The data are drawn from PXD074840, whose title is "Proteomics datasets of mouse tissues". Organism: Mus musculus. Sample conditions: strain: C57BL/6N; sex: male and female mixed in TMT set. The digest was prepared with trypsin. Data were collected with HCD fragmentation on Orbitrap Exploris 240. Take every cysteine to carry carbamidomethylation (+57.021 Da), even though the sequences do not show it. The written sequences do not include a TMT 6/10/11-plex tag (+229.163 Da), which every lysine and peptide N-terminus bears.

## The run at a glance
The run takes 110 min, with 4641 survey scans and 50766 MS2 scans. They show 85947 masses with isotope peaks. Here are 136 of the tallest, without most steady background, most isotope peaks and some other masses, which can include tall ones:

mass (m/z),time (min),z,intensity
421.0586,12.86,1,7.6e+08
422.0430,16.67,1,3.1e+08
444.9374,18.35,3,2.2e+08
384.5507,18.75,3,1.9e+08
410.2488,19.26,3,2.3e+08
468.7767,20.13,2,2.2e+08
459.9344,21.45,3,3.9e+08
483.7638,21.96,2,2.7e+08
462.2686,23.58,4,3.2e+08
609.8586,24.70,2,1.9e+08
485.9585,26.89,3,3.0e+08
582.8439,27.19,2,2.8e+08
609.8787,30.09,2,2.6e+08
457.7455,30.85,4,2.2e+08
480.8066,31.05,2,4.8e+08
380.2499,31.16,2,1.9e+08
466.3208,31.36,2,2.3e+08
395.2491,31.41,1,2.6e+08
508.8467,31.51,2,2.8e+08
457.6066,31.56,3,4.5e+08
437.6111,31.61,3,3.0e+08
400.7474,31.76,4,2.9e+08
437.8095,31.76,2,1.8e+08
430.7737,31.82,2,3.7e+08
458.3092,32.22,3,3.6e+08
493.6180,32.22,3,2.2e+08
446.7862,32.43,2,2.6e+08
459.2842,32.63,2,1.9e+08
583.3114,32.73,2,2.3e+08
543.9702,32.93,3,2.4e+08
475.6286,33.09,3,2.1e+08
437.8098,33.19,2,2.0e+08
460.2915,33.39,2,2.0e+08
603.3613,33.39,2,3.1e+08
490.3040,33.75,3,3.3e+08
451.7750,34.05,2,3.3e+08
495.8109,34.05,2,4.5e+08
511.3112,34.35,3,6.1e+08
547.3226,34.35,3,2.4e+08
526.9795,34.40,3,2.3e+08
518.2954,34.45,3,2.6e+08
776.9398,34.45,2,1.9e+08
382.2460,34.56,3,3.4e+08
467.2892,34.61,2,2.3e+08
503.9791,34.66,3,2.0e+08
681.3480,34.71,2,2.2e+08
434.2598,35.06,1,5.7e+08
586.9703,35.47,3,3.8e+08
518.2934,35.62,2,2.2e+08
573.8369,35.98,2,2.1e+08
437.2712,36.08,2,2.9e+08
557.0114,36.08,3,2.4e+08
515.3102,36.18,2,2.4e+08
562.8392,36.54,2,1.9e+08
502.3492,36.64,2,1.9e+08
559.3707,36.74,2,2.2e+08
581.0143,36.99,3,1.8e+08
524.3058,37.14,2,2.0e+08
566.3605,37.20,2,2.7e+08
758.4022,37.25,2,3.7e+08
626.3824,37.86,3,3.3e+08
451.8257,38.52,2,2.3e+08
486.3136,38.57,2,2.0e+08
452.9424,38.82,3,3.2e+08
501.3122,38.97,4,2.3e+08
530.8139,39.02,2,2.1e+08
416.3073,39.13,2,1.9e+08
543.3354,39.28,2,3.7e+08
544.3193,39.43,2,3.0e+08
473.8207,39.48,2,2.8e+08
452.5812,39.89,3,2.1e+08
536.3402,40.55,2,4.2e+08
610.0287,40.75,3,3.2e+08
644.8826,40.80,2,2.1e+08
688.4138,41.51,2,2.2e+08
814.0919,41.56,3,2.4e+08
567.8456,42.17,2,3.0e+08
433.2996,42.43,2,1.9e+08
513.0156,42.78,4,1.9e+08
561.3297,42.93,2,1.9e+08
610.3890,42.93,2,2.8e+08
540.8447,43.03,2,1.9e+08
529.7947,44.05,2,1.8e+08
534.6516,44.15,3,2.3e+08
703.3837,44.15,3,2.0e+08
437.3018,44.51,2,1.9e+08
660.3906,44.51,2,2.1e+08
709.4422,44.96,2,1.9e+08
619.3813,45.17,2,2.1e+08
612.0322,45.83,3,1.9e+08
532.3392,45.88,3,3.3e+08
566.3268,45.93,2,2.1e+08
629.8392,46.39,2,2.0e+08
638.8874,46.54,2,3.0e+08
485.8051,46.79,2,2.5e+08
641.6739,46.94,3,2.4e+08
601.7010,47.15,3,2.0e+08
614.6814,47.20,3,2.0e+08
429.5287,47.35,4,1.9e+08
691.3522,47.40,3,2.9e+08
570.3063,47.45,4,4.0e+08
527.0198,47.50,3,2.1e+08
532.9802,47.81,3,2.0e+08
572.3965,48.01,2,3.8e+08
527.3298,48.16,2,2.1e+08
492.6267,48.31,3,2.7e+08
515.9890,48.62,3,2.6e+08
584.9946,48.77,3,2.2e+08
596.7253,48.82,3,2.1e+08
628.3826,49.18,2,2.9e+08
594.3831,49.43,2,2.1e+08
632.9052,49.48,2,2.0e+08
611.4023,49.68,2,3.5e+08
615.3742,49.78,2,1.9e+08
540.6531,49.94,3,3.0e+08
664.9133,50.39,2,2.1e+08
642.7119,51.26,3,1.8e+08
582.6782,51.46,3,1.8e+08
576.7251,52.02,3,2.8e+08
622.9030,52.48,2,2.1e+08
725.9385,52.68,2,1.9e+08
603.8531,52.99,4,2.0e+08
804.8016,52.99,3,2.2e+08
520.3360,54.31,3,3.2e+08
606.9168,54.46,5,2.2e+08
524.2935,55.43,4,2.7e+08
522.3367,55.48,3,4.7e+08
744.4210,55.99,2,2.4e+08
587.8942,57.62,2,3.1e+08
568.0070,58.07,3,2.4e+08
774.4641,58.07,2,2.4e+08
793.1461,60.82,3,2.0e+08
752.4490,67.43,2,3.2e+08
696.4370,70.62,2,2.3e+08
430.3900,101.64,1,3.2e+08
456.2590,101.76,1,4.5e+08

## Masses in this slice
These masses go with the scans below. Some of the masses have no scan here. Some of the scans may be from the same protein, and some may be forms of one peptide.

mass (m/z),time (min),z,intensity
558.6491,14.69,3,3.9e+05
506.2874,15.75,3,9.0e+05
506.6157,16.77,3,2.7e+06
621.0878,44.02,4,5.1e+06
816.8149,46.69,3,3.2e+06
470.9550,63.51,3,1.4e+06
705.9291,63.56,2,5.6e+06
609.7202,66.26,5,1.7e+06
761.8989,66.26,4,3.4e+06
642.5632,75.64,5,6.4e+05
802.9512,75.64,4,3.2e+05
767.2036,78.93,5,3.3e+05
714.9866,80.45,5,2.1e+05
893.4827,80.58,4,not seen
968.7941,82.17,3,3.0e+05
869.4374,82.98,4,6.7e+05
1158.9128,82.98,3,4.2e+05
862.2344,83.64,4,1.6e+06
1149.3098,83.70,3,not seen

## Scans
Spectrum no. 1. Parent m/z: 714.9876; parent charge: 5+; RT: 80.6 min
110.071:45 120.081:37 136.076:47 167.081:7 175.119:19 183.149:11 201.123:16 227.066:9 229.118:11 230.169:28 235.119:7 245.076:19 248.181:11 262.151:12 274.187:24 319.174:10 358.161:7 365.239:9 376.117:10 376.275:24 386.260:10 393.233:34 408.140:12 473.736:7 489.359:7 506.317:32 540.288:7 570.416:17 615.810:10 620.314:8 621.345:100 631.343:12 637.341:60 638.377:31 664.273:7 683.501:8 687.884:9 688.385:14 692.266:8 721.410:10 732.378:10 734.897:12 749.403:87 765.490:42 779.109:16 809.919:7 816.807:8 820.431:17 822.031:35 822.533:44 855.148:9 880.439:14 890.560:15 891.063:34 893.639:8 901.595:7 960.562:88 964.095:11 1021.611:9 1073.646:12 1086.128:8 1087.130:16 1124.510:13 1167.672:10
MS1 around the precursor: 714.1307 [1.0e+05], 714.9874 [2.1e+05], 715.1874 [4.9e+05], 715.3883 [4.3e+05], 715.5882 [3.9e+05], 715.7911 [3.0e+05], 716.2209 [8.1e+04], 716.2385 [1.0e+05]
Fragment annotation:
b3 621.345
y8 960.562
b4 749.403
y5 637.341
imm(Y) 136.076
imm(H) 110.071
y12^2+ isotope 822.533
y11^2+ 765.490
imm(F) 120.081
y12^2+ 822.031
b1 393.233
b2 506.317
intact tag 230.169
y2 274.187
y1 175.119
int(ED) 245.076
int(IVK) 570.416
int(LD-CO) 201.123
y13^2+ 890.560
b5 880.439
b7 1124.510
int(YED) 408.140
y9 1073.646
y14^2+ 964.095
int(LD) 229.118
int(MED) 376.117
y5^2+ 319.174
y17^2+ 1167.672
a4 721.410
b4-NH3 732.378
y15^2+ 1021.611
int(ED-H2O) 227.066
a1 365.239
y5-NH3 620.314
y16^2+ 1086.128
int(IVKL) 683.501
int(EDL) 358.161
y4 540.288
int(PH) 235.119
Rank 1: YLDQMEDLYEDFHIVKLPLLPHEVR - high

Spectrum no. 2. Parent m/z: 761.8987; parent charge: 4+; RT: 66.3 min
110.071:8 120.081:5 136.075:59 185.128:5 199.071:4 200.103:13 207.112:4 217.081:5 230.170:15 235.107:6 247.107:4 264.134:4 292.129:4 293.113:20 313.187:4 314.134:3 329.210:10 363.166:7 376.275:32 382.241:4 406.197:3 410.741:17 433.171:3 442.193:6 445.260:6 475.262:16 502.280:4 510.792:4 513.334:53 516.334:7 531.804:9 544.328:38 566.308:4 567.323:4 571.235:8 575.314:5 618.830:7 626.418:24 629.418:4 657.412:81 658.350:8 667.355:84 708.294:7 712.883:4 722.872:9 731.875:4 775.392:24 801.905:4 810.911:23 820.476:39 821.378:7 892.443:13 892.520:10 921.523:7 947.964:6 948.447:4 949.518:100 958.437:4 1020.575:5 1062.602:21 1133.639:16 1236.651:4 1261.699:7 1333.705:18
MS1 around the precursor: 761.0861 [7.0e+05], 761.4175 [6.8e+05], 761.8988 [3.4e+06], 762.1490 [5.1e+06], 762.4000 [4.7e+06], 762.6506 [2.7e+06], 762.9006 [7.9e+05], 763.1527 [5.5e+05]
Fragment annotation:
b6 949.518
y9^2+ 667.355
b4 657.412
imm(Y) 136.075
y2 513.334
b5 820.476
b3 544.328
y1 376.275
y11^2+ 775.392
y3 626.418
y12^2+ 810.911
b7 1062.602
int(YE) 293.113
y9 1333.705
b8 1133.639
intact tag 230.170
y13^2+ 892.443
int(AQ) 200.103
y5 892.520
y10-H2O^2+ 722.872
y9-H2O^2+ 658.350
imm(H) 110.071
int(PSEQE) 571.235
b9 1261.699
a3 516.334
int(PSEQEH) 708.294
y8^2+ 618.830
int(AQY) 363.166
a6 921.523
y14-NH3^2+ 947.964
int(YA) 235.107
int(PSEQ) 442.193
b2 445.260
y7^2+ 575.314
int(LA) 185.128
int(SE) 217.081
y6 1020.575
y4^2+ 382.241
int(YA-CO) 207.112
y8 1236.651
int(QY-CO) 264.134
int(QY) 292.129
int(LAQ) 313.187
y10^2+ 731.875
y6^2+ 510.792
y12-H2O^2+ 801.905
y6-NH3^2+ 502.280
int(SE-H2O) 199.071
a4 629.418
y7-H2O^2+ 566.308
int(LYE) 406.197
int(SEP) 314.134
Rank 1: TNVLYELAQYASEPSEQEHLHK - high

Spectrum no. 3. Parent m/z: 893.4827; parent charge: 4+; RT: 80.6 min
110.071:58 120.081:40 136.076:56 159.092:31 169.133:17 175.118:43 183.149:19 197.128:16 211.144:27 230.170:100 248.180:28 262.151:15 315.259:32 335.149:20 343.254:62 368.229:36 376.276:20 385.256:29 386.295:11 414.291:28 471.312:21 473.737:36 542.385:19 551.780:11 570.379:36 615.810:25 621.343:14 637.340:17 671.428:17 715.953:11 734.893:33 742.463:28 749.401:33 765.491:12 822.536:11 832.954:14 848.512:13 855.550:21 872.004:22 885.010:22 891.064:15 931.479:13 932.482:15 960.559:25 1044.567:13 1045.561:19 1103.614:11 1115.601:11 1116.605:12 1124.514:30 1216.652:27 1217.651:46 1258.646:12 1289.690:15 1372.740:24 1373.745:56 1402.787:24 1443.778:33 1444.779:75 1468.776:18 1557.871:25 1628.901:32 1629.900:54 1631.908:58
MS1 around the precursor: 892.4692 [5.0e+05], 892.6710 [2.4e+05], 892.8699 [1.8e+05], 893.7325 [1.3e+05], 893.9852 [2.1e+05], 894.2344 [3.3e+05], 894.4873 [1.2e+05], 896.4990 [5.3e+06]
The same neutral mass as scan 1, in a different charge state and at about the same time. The peaks in common include scan 1's b3, b4, b7, y1, y5, y8 and y11^2+.
Fragment annotation:
intact tag 230.170
imm(H) 110.071
imm(Y) 136.076
y1 175.118
imm(F) 120.081
b4 749.401
b7 1124.514
y8 960.559
y5 637.340
b3 621.343
y11^2+ 765.491
y10^2+ 715.953
Rank 1: YLDQMEDLYEDFHIVKLPLLPHEVR - fairly high
Apparently also in the isolation window: LAGVTALSCWLPLR [z=2] - y3 385.256, b2 414.291, b3 471.312, b4 570.379, b5 671.428, b6 742.463, b7 855.550, y7 931.479, y8 1044.567, y9 1115.601, y10 1216.652, y12 1372.740, y13 1443.778

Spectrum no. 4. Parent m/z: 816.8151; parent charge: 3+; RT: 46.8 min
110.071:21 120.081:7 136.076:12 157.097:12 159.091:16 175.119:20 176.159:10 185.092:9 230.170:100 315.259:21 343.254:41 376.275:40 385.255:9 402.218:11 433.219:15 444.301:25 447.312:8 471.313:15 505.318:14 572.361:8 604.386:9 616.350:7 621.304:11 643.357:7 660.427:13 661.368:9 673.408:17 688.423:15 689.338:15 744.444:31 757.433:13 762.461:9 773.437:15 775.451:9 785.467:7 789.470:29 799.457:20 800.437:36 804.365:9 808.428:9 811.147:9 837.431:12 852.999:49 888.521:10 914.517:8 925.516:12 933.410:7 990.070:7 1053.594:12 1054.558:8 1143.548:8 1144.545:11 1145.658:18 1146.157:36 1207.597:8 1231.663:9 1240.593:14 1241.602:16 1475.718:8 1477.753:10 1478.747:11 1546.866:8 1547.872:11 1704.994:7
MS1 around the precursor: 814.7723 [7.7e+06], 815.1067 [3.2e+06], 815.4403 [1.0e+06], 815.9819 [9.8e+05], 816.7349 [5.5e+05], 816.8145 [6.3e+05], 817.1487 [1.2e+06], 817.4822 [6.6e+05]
Fragment annotation:
intact tag 230.170
y11^2+ 852.999
b1 343.254
y1 376.275
b5 744.444
a1 315.259
b4 673.408
b2 471.313
y2 505.318
y15^2+ 1053.594
y6 925.516
y12^2+ 888.521
y3 604.386
int(KESS) 661.368
b10^2+ 762.461
y7 1054.558
b13-NH3^2+ 914.517
b3 572.361
imm(F) 120.081
y11 1704.994
Rank 1: IQTTAPPVKESSFVEK - high

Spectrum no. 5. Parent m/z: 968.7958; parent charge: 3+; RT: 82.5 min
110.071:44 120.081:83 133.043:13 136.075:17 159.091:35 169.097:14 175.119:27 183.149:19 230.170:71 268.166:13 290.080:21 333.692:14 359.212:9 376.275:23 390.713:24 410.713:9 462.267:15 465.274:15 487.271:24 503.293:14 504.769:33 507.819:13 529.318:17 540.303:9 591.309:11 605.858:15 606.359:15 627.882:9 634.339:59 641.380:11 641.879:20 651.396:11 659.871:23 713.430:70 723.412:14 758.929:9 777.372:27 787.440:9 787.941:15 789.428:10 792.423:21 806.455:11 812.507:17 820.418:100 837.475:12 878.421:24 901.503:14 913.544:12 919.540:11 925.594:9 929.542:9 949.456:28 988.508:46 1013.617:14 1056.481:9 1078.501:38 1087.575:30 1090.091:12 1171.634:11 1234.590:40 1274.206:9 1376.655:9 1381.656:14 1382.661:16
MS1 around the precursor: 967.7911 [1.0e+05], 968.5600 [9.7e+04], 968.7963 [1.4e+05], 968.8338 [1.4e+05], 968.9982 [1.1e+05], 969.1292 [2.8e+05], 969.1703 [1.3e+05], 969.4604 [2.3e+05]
Fragment annotation:
b4 820.418
imm(F) 120.081
intact tag 230.170
b3 634.339
b6 988.508
y12 1234.590
y10 1078.501
imm(W) 159.091
b7 1087.575
y9 949.456
y1 175.119
y7 777.372
y8 878.421
b2 487.271
int(CE) 290.080
a4 792.423
y13 isotope 1382.661
y4 462.267
int(PA) 169.097
y13 1381.656
int(PAV) 268.166
imm(C(cam)) 133.043
y5 591.309
b1 359.212
b9 1376.655
Rank 1: EQFWPAVCEFFGVEATGEESSIR - high

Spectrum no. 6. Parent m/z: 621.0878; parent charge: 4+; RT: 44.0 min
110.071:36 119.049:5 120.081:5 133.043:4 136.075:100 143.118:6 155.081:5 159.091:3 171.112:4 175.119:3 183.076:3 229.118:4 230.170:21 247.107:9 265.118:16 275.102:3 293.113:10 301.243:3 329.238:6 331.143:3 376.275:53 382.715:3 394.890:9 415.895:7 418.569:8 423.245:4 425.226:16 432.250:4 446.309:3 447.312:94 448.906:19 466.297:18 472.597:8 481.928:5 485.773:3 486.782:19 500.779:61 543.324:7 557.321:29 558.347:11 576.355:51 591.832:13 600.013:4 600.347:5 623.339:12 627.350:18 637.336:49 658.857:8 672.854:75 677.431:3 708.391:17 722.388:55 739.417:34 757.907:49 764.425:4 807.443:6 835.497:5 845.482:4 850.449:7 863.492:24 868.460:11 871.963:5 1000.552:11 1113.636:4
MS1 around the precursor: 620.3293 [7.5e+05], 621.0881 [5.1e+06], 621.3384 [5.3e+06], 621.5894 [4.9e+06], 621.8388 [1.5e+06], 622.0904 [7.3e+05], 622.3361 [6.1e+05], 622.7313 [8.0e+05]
Fragment annotation:
imm(Y) 136.075
y2 447.312
b10^2+ 672.854
b7^2+ 500.779
b11^2+ 722.388
y1 376.275
y3 576.355
b9^2+ 637.336
b12^2+ 757.907
imm(H) 110.071
y4 739.417
b8^2+ 557.321
b6 863.492
intact tag 230.170
b10^3+ 448.906
b2 466.297
b9^3+ 425.226
int(EY-CO) 265.118
b7 1000.552
y3-H2O 558.347
y5 868.460
int(EY) 293.113
y5-H2O 850.449
b1 329.238
int(AV-CO) 143.118
b13^2+ 807.443
a6 835.497
b14^2+ 871.963
b11^3+ 481.928
b8 1113.636
int(AV) 171.112
b6-H2O 845.482
int(VE) 229.118
b6^2+ 432.250
b6-H2O^2+ 423.245
b5 764.425
imm(C(cam)) 133.043
int(CAV) 331.143
int(EY-H2O) 275.102
b5^2+ 382.715
a1 301.243
Rank 1: VHPNSVHICAVAVEYEAK - high

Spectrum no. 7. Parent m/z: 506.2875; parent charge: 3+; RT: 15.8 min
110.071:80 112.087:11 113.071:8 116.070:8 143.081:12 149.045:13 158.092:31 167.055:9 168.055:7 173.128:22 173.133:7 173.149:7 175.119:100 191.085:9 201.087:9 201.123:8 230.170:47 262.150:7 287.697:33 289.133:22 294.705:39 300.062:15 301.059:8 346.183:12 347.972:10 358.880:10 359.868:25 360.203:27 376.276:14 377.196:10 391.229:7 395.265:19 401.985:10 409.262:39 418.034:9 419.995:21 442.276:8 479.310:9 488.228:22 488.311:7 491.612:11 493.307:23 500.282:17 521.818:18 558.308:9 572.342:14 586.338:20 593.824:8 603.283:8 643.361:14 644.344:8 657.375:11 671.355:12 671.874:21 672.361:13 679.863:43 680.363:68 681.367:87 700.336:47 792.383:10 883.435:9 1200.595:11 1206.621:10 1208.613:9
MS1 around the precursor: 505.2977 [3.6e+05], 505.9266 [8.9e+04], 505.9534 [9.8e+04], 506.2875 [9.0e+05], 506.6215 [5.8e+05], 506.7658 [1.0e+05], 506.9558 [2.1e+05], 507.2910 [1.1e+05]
Fragment annotation:
y1 175.119
intact tag 230.170
y7 700.336
b3^2+ 409.262
y1-NH3 158.092
b5^2+ 493.307
b9^2+ 671.874
b7^2+ 586.338
b6^2+ 521.818
precursor-H2O^3+ 500.282
b8^2+ 643.361
y3 346.183
imm(R-NH3) 112.087
y9^2+ 593.824
y6 603.283
Rank 1: TKEPAGENGR - high

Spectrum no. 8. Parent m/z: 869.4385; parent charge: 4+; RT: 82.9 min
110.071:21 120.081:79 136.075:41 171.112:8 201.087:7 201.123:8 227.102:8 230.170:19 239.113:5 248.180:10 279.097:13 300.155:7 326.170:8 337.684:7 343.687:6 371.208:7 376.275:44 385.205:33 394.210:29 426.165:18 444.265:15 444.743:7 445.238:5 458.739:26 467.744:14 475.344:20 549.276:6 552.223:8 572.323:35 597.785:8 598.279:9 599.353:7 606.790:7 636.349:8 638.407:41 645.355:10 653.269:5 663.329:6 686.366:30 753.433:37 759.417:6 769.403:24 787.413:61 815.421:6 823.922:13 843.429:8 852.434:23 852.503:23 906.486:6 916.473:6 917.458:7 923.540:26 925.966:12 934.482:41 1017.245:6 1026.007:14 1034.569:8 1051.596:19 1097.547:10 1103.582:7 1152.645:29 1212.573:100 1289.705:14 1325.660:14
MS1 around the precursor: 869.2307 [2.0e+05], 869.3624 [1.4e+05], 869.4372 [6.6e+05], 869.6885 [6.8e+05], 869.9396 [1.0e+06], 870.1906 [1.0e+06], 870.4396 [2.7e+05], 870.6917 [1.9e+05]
Fragment annotation:
b8 1212.573
imm(F) 120.081
b5 787.413
y1 376.275
b6 934.482
y3 638.407
imm(Y) 136.075
y4 753.433
b3 572.323
b4 686.366
y8 1152.645
y6 923.540
b5-H2O 769.403
y5 852.503
y13^2+ 852.434
imm(H) 110.071
y2 475.344
intact tag 230.170
y7 1051.596
int(FYD) 426.165
b2 444.265
b9 1325.660
y9 1289.705
y16^2+ 1026.007
y12^2+ 823.922
int(YD) 279.097
y14^2+ 925.966
b7 1097.547
y9^2+ 645.355
y7-NH3 1034.569
y9-H2O^2+ 636.349
int(VA) 171.112
y13-H2O^2+ 843.429
b6-NH3 917.458
int(AE) 201.087
int(VAE) 300.155
b6-H2O 916.473
a6 906.486
a5 759.417
int(HT) 239.113
Rank 1: DVQNTFYDIVAEFGPMEHTQAVDYVK - high

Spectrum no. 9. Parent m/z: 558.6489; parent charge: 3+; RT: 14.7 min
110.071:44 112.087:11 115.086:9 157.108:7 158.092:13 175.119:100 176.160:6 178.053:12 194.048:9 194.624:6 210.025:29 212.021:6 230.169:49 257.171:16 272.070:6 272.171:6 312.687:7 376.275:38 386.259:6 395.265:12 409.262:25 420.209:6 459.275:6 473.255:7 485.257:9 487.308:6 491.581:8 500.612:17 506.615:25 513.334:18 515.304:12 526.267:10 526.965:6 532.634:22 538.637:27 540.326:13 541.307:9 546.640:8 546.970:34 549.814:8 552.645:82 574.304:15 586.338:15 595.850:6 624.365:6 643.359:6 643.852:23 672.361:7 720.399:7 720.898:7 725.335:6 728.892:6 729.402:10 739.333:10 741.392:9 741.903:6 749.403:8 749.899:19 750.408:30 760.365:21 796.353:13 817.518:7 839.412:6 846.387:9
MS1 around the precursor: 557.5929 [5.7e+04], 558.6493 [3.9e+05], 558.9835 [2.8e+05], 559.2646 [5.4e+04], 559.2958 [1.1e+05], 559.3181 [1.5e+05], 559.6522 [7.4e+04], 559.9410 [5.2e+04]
Against scan 7, this peptide measures about 157.08 Da heavier. The peaks in common include scan 7's b3^2+, b7^2+ and y1. Shifted by that mass, divided by the ion's charge: that scan's b9^2+ to 750.408 (b10^2+ here), y6 to 760.365 (y7 here).
Fragment annotation:
y1 175.119
precursor-H2O^3+ 552.645
intact tag 230.169
b10^2+ 750.408
b3^2+ 409.262
b8^2+ 643.852
y7 760.365
b7^2+ 586.338
y1-NH3 158.092
imm(R-NH3) 112.087
y4-H2O 485.257
b9^2+ 672.361
y1-H2O 157.108
b3 817.518
y8-H2O 839.412
b10-NH3^2+ 741.903
y8-H2O^2+ 420.209
y3^2+ 194.624
Rank 1: TKEPAGEN[Deamidated]GRR - medium

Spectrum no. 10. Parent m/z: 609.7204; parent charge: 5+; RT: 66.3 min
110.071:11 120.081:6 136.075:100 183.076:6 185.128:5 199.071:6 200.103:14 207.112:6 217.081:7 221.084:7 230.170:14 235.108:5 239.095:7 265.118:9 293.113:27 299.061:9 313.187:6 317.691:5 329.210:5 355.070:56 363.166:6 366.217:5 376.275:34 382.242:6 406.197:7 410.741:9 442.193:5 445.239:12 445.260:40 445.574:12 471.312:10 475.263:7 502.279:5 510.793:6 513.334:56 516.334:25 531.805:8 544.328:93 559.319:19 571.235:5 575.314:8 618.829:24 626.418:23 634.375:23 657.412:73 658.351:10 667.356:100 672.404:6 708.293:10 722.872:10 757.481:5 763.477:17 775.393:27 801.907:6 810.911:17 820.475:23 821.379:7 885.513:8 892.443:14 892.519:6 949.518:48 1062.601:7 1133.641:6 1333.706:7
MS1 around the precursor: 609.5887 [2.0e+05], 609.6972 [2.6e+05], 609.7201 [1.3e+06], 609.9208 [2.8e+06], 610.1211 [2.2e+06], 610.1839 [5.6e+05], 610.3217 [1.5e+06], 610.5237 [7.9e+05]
Same neutral mass as scan 2, at another charge and at about the same time. Shared peaks include that scan's y6^2+, y7^2+, y8^2+, y9, y9^2+, y11^2+, y12^2+ and y13^2+.
Fragment annotation:
imm(Y) 136.075
y9^2+ 667.356
b3 544.328
b4 657.412
y2 513.334
b6 949.518
b2 445.260
y1 376.275
y11^2+ 775.393
int(YE) 293.113
a3 516.334
y8^2+ 618.829
y3 626.418
b5 820.475
y12^2+ 810.911
y4 763.477
intact tag 230.170
int(AQ) 200.103
y13^2+ 892.443
y9^3+ isotope 445.574
y9^3+ 445.239
imm(H) 110.071
y10-H2O^2+ 722.872
y9-H2O^2+ 658.351
int(PSEQEH) 708.293
int(YE-CO) 265.118
y7^2+ 575.314
int(SE) 217.081
b7 1062.601
y9 1333.706
int(LYE) 406.197
int(AQY) 363.166
y4^2+ 382.242
y5 892.519
b8 1133.641
int(SE-H2O) 199.071
int(LAQ) 313.187
int(YA-CO) 207.112
y6^2+ 510.793
y12-H2O^2+ 801.907
int(PSEQ) 442.193
int(YA) 235.108
int(PSEQE) 571.235
y6-NH3^2+ 502.279
int(LA) 185.128
Rank 1: TNVLYELAQYASEPSEQEHLHK - high

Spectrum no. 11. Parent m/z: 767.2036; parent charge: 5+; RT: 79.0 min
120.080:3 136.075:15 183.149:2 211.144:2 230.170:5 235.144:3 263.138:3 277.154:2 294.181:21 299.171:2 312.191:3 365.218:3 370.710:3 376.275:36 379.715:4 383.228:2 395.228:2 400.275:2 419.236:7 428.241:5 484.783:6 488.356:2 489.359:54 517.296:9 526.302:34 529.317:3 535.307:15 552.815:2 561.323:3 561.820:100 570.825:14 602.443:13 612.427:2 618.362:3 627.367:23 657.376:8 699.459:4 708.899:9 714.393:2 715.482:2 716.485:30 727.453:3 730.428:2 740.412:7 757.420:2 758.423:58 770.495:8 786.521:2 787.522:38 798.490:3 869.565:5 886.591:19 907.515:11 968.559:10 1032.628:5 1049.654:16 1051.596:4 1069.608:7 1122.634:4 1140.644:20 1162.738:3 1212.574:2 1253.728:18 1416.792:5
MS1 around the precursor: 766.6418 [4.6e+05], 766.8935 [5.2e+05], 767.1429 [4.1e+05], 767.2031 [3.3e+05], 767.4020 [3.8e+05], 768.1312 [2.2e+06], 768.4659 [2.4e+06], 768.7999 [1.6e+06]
Fragment annotation:
y1 376.275
imm(Y) 136.075
intact tag 230.170
imm(F) 120.080
b8 1212.574
Rank 1: DVQNTFYDIVAEFGPMEHTQAVDYVKK - low

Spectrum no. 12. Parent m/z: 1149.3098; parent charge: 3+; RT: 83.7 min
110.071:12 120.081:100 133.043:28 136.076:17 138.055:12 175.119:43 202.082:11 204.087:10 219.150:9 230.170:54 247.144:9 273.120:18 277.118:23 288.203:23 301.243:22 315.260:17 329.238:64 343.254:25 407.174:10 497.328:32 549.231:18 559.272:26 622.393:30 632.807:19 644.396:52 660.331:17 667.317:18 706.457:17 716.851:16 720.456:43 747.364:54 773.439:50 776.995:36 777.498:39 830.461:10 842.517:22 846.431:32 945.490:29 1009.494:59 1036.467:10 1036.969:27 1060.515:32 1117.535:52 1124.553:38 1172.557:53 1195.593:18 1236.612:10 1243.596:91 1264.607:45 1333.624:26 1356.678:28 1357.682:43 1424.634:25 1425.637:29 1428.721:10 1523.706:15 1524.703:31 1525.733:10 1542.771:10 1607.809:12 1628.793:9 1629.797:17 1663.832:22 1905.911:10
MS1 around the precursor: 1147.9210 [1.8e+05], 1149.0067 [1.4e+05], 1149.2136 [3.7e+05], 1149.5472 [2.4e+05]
Fragment annotation:
imm(F) 120.081
y8-H2O 1009.494
intact tag 230.170
y1 175.119
b9^2+ 720.456
b10^2+ isotope 777.498
y9 1124.553
b10^2+ 776.995
b7^2+ 622.393
b1 343.254
y16 1663.832
b11^2+ 842.517
y10 1195.593
a1 315.260
Rank 1: LPFKPTTPVIMVGPGTGVAPFMGFIQER - fairly high

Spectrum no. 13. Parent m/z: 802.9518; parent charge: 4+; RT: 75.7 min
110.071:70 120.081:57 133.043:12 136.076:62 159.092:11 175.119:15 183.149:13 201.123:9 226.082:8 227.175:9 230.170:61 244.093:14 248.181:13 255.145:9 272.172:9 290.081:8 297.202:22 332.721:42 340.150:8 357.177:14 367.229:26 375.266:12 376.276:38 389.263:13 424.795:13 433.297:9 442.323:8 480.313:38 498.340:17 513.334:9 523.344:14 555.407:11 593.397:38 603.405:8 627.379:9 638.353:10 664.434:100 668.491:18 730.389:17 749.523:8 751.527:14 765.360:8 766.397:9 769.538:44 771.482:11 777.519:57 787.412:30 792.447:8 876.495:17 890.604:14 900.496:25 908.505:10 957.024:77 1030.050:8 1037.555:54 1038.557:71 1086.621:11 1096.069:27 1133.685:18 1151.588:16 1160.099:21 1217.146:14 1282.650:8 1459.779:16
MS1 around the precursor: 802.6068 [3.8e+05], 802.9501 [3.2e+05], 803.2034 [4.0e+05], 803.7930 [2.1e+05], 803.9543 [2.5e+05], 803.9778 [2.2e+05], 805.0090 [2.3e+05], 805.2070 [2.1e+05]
Fragment annotation:
b4 664.434
y16^2+ 957.024
y17^2+ 1038.557
imm(H) 110.071
imm(Y) 136.076
intact tag 230.170
b5 777.519
y8 1037.555
b4^2+ 332.721
b2 480.313
b3 593.397
y6 787.412
y18^2+ 1096.069
b1 367.229
y7 900.496
b3^2+ 297.202
y19^2+ 1160.099
b8 1133.685
y12^2+ 730.389
y4 498.340
y19-NH3^2+ 1151.588
y12 1459.779
y1 175.119
b6 890.604
int(LQD) 357.177
int(QD) 244.093
b5^2+ 389.263
imm(C(cam)) 133.043
b17^2+ 1086.621
y15^2+ 908.505
y16^3+ 638.353
int(SL) 201.123
y2-NH3 255.145
y2 272.172
y5 627.379
int(IL) 227.175
a5 749.523
y17-NH3^2+ 1030.050
int(CE) 290.081
Rank 1: HILAILQDYPSLRPPIDHLCELLPR - high

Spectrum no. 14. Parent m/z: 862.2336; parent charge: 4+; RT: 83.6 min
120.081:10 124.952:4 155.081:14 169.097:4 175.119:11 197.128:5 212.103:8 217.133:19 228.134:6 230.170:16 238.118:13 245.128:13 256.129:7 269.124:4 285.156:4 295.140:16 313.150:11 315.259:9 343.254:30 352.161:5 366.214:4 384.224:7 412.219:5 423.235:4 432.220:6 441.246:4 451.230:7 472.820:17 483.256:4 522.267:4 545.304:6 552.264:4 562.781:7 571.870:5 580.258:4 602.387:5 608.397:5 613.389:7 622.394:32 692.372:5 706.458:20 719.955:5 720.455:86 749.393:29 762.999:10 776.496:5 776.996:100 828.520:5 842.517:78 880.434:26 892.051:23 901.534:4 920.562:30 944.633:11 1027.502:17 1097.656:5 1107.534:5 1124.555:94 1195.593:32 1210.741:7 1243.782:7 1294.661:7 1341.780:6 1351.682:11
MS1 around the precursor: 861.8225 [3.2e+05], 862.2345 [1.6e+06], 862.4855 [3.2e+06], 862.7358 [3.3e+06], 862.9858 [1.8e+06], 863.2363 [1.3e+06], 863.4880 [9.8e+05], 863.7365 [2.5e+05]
The same neutral mass as scan 12, at another charge and at about the same time. Shared peaks include that scan's b1, b7^2+, b9^2+, b10^2+, b11^2+, y1, y9 and y10.
Fragment annotation:
b10^2+ 776.996
y9 1124.555
b9^2+ 720.455
b11^2+ 842.517
b7^2+ 622.394
y10 1195.593
b13^2+ 920.562
b1 343.254
y6 749.393
y7 880.434
b12^2+ 892.051
int(PF-CO) 217.133
y8 1027.502
b4^2+ 472.820
intact tag 230.170
int(GP) 155.081
int(PGT-H2O) 238.118
int(PF) 245.128
y1 175.119
int(GPGT) 313.150
y12 1351.682
b4 944.633
imm(F) 120.081
a1 315.259
int(GPG) 212.103
y9^2+ 562.781
b7-H2O^2+ 613.389
int(PGT) 256.129
b7 1243.782
y11 1294.661
y3 432.220
y4 545.304
int(GVA) 228.134
y5 692.372
int(PFK) 602.387
int(PGTGV) 412.219
y9-NH3 1107.534
b6^2+ 571.870
int(PV) 197.128
int(AP) 169.097
int(PFMGF) 580.258
int(PGTGVA) 483.256
int(PFKPTT) 901.534
Rank 1: LPFKPTTPVIMVGPGTGVAPFMGFIQER - high

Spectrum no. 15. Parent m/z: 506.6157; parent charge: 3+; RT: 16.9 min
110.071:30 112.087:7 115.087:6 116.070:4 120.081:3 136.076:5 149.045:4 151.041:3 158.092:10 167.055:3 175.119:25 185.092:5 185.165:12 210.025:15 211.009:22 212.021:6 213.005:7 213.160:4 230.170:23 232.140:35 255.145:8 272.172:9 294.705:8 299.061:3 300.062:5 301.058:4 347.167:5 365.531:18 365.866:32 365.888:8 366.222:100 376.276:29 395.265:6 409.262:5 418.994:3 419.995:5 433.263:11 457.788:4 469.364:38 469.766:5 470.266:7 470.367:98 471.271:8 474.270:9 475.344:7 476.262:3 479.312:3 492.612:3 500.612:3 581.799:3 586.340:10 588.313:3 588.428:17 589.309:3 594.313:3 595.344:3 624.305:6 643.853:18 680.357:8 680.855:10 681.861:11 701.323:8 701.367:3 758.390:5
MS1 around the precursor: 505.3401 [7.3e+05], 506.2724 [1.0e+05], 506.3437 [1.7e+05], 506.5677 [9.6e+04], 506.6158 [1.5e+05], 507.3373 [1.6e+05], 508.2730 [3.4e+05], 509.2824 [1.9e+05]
Compared with scan 7, this peptide measures about 0.98 Da heavier. The peaks in common include that scan's b3^2+, b7^2+ and y1. Shifted by that mass, divided by the ion's charge: scan 7's b8^2+ to 643.853, y3 to 347.167, y7 to 701.323, y9^2+ to 594.313.
Fragment annotation:
y2 232.140
y1 175.119
intact tag 230.170
b8^2+ 643.853
b7^2+ 586.340
y1-NH3 158.092
y7 701.323
imm(R-NH3) 112.087
y3 347.167
b3^2+ 409.262
b4^2+ 457.788
y9^2+ 594.313
precursor-H2O^3+ 500.612
Rank 1: TKEPAGEN[Deamidated]GR - high

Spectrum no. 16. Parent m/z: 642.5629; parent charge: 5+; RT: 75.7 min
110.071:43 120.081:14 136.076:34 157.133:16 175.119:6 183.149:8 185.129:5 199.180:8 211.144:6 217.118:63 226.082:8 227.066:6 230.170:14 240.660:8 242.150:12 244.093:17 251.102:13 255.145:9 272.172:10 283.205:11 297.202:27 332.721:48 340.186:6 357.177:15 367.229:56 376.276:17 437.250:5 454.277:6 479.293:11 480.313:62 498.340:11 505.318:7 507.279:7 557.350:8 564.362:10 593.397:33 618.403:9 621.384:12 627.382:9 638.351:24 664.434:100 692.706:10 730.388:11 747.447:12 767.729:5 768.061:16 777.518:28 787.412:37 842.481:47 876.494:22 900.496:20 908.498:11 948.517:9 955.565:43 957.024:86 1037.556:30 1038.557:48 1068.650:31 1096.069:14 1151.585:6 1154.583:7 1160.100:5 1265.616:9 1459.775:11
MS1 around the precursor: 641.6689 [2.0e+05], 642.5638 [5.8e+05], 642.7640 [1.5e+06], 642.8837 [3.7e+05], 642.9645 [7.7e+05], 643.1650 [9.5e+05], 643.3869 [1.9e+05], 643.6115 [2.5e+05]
Same neutral mass as scan 13, in a different charge state and at about the same time. Shared peaks include that scan's y12, y12^2+, y15^2+, y16^2+, y16^3+, y17^2+, y18^2+ and y19^2+.
Fragment annotation:
b4 664.434
y16^2+ 957.024
b2 480.313
b1 367.229
b4^2+ 332.721
y17^2+ 1038.557
imm(H) 110.071
y6 787.412
imm(Y) 136.076
b3 593.397
y8 1037.556
b5 777.518
b3^2+ 297.202
y16^3+ 638.351
y7 900.496
int(QD) 244.093
int(LA-CO) 157.133
int(LQD) 357.177
intact tag 230.170
y18^2+ 1096.069
int(LQ) 242.150
y4 498.340
y12 1459.775
y15^2+ 908.498
y12^2+ 730.388
y2 272.172
y17^3+ 692.706
y5 627.382
y2-NH3 255.145
y16-NH3^2+ 948.517
b2^2+ 240.660
int(PI-CO) 183.149
y19-NH3^2+ 1151.585
int(PSLR) 454.277
y1 175.119
int(PI) 211.144
int(LA) 185.129
y19^2+ 1160.100
Rank 1: HILAILQDYPSLRPPIDHLCELLPR - high

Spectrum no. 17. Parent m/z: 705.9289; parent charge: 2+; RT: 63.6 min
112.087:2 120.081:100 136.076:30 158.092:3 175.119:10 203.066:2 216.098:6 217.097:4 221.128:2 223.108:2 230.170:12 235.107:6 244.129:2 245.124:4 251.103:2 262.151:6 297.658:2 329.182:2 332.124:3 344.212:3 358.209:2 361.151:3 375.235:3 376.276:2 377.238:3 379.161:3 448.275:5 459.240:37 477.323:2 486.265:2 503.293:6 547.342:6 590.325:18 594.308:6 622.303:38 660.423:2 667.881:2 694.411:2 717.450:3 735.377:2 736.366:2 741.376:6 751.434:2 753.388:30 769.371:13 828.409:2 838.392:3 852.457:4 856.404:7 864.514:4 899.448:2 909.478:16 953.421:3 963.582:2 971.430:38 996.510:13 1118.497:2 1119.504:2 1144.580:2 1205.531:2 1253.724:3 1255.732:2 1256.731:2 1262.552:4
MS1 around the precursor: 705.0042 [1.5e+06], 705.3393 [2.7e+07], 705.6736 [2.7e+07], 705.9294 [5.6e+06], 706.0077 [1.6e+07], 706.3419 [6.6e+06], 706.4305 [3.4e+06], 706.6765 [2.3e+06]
Fragment annotation:
imm(F) 120.081
intact tag 230.170
b3 547.342
b2 448.275
b6 864.514
b1 377.238
y5 717.450
y1 376.276
y7 963.582
b4 694.411
b5 751.434
y4 660.423
Rank 1: FAVFGLGNK - high

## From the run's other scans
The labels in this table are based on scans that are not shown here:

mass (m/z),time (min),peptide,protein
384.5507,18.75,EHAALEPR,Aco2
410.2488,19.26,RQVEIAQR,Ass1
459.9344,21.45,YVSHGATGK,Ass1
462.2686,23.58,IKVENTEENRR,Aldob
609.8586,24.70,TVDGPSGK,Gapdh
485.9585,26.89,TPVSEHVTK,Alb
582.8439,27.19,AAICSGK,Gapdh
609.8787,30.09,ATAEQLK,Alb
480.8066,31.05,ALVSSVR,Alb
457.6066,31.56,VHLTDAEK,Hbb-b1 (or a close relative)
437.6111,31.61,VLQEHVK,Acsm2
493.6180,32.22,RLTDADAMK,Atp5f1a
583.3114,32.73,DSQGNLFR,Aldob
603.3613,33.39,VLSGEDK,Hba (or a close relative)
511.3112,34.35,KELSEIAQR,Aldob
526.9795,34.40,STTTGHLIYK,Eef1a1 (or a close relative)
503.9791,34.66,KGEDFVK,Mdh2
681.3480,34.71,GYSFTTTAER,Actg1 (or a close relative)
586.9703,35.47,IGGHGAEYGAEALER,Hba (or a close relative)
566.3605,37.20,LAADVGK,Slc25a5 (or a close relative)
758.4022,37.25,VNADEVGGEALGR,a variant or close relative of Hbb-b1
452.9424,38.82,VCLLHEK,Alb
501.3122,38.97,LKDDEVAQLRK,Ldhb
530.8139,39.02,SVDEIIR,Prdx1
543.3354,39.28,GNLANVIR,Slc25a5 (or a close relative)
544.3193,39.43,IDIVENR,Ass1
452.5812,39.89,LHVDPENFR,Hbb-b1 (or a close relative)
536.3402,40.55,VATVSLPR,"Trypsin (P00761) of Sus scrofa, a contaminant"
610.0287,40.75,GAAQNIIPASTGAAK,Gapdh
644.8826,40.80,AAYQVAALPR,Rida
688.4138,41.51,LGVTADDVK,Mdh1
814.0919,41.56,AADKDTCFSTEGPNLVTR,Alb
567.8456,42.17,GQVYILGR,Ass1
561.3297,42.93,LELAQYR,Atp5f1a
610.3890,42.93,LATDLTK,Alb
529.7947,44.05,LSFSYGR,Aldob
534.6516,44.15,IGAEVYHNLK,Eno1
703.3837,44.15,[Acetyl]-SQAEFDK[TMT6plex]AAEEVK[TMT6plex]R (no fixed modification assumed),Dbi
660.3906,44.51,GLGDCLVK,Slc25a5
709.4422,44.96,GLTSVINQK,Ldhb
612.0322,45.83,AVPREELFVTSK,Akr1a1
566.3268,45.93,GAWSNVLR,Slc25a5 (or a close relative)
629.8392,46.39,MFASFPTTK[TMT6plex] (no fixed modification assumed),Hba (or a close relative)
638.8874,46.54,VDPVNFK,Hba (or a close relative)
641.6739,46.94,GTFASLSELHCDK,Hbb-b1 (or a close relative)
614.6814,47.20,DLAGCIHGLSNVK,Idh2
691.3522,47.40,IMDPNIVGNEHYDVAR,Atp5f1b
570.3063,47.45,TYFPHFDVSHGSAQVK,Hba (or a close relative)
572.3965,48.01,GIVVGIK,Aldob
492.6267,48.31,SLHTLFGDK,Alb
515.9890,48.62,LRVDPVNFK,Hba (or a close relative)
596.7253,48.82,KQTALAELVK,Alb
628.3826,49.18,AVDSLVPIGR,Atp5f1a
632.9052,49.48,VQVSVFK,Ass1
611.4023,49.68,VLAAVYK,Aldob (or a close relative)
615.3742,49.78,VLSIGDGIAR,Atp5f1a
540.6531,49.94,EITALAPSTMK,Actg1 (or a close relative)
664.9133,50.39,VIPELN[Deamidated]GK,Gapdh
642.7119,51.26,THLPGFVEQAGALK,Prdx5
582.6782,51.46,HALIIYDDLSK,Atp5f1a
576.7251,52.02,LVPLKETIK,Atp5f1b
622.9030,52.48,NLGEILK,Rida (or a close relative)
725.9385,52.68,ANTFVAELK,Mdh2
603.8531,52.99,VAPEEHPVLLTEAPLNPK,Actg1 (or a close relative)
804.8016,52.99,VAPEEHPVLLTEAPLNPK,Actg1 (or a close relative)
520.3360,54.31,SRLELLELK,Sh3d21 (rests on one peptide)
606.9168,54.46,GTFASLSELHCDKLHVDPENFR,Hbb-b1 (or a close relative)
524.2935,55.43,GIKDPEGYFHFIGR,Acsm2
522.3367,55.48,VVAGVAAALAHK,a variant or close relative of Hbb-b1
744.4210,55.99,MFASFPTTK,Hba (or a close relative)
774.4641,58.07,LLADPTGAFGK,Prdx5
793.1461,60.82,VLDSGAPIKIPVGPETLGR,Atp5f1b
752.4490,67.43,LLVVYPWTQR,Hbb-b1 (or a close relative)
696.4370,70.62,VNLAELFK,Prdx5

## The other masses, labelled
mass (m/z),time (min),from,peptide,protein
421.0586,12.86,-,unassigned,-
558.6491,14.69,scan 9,TKEPAGEN[Deamidated]GRR (uncertain),"Por, if the peptide is right"
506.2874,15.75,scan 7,TKEPAGENGR,Por
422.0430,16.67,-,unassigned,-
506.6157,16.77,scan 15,TKEPAGEN[Deamidated]GR,Por
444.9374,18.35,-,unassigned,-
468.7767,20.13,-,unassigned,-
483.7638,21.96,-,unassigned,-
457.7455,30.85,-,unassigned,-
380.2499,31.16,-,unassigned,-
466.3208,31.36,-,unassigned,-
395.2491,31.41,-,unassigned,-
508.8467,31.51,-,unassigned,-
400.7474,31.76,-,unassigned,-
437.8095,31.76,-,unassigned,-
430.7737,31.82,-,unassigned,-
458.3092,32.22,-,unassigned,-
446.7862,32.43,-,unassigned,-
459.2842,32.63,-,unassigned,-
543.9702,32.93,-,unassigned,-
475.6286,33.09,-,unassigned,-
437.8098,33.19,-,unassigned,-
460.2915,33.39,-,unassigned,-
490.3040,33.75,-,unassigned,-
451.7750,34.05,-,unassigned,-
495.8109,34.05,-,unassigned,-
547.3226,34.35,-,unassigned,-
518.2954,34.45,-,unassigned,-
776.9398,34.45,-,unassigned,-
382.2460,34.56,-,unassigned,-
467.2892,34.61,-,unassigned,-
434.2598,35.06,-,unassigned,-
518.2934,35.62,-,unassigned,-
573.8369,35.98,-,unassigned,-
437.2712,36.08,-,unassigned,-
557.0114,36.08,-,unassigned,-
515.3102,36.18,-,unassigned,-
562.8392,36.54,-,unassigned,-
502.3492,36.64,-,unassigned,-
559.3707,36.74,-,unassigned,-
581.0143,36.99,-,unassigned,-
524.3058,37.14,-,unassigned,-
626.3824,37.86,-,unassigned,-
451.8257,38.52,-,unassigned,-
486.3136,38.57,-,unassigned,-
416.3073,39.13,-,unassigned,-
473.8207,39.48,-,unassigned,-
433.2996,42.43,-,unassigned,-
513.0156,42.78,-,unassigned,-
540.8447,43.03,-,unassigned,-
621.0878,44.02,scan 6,VHPNSVHICAVAVEYEAK,Por
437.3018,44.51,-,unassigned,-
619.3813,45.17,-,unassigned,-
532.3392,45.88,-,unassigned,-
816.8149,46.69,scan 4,IQTTAPPVKESSFVEK,Por
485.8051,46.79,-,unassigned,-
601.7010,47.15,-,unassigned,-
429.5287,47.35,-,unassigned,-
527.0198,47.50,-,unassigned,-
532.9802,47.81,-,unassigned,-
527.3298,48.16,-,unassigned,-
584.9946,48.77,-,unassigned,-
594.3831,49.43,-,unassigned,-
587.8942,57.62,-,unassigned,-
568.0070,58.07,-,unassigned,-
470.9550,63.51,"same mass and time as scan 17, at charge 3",FAVFGLGNK,Por
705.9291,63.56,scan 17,FAVFGLGNK,Por
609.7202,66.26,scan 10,TNVLYELAQYASEPSEQEHLHK,Por
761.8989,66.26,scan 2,TNVLYELAQYASEPSEQEHLHK,Por
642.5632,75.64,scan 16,HILAILQDYPSLRPPIDHLCELLPR,Por
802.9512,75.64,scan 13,HILAILQDYPSLRPPIDHLCELLPR,Por
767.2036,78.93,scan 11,DVQNTFYDIVAEFGPMEHTQAVDYVKK (uncertain),"Por, if the peptide is right"
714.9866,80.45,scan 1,YLDQMEDLYEDFHIVKLPLLPHEVR,Get3
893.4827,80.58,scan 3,YLDQMEDLYEDFHIVKLPLLPHEVR,Get3
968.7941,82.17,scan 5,EQFWPAVCEFFGVEATGEESSIR,Por
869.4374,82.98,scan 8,DVQNTFYDIVAEFGPMEHTQAVDYVK,Por
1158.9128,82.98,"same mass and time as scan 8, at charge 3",DVQNTFYDIVAEFGPMEHTQAVDYVK,Por
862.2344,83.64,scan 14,LPFKPTTPVIMVGPGTGVAPFMGFIQER,Por
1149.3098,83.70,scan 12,LPFKPTTPVIMVGPGTGVAPFMGFIQER,Por
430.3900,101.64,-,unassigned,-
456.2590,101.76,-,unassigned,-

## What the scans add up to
- Scans 2, 4, 5, 6, 7, 8, 10, 12, 13, 14, 15, 16 and 17: 9 peptides of NADPH--cytochrome P450 reductase (Por, P37040). These scans cover residues 57-72, 168-176, 221-243, 383-404, 426-450, 464-481, 496-505, 520-547 and 639-664 of its 678 residues. Scans 9 and 11 may belong here too.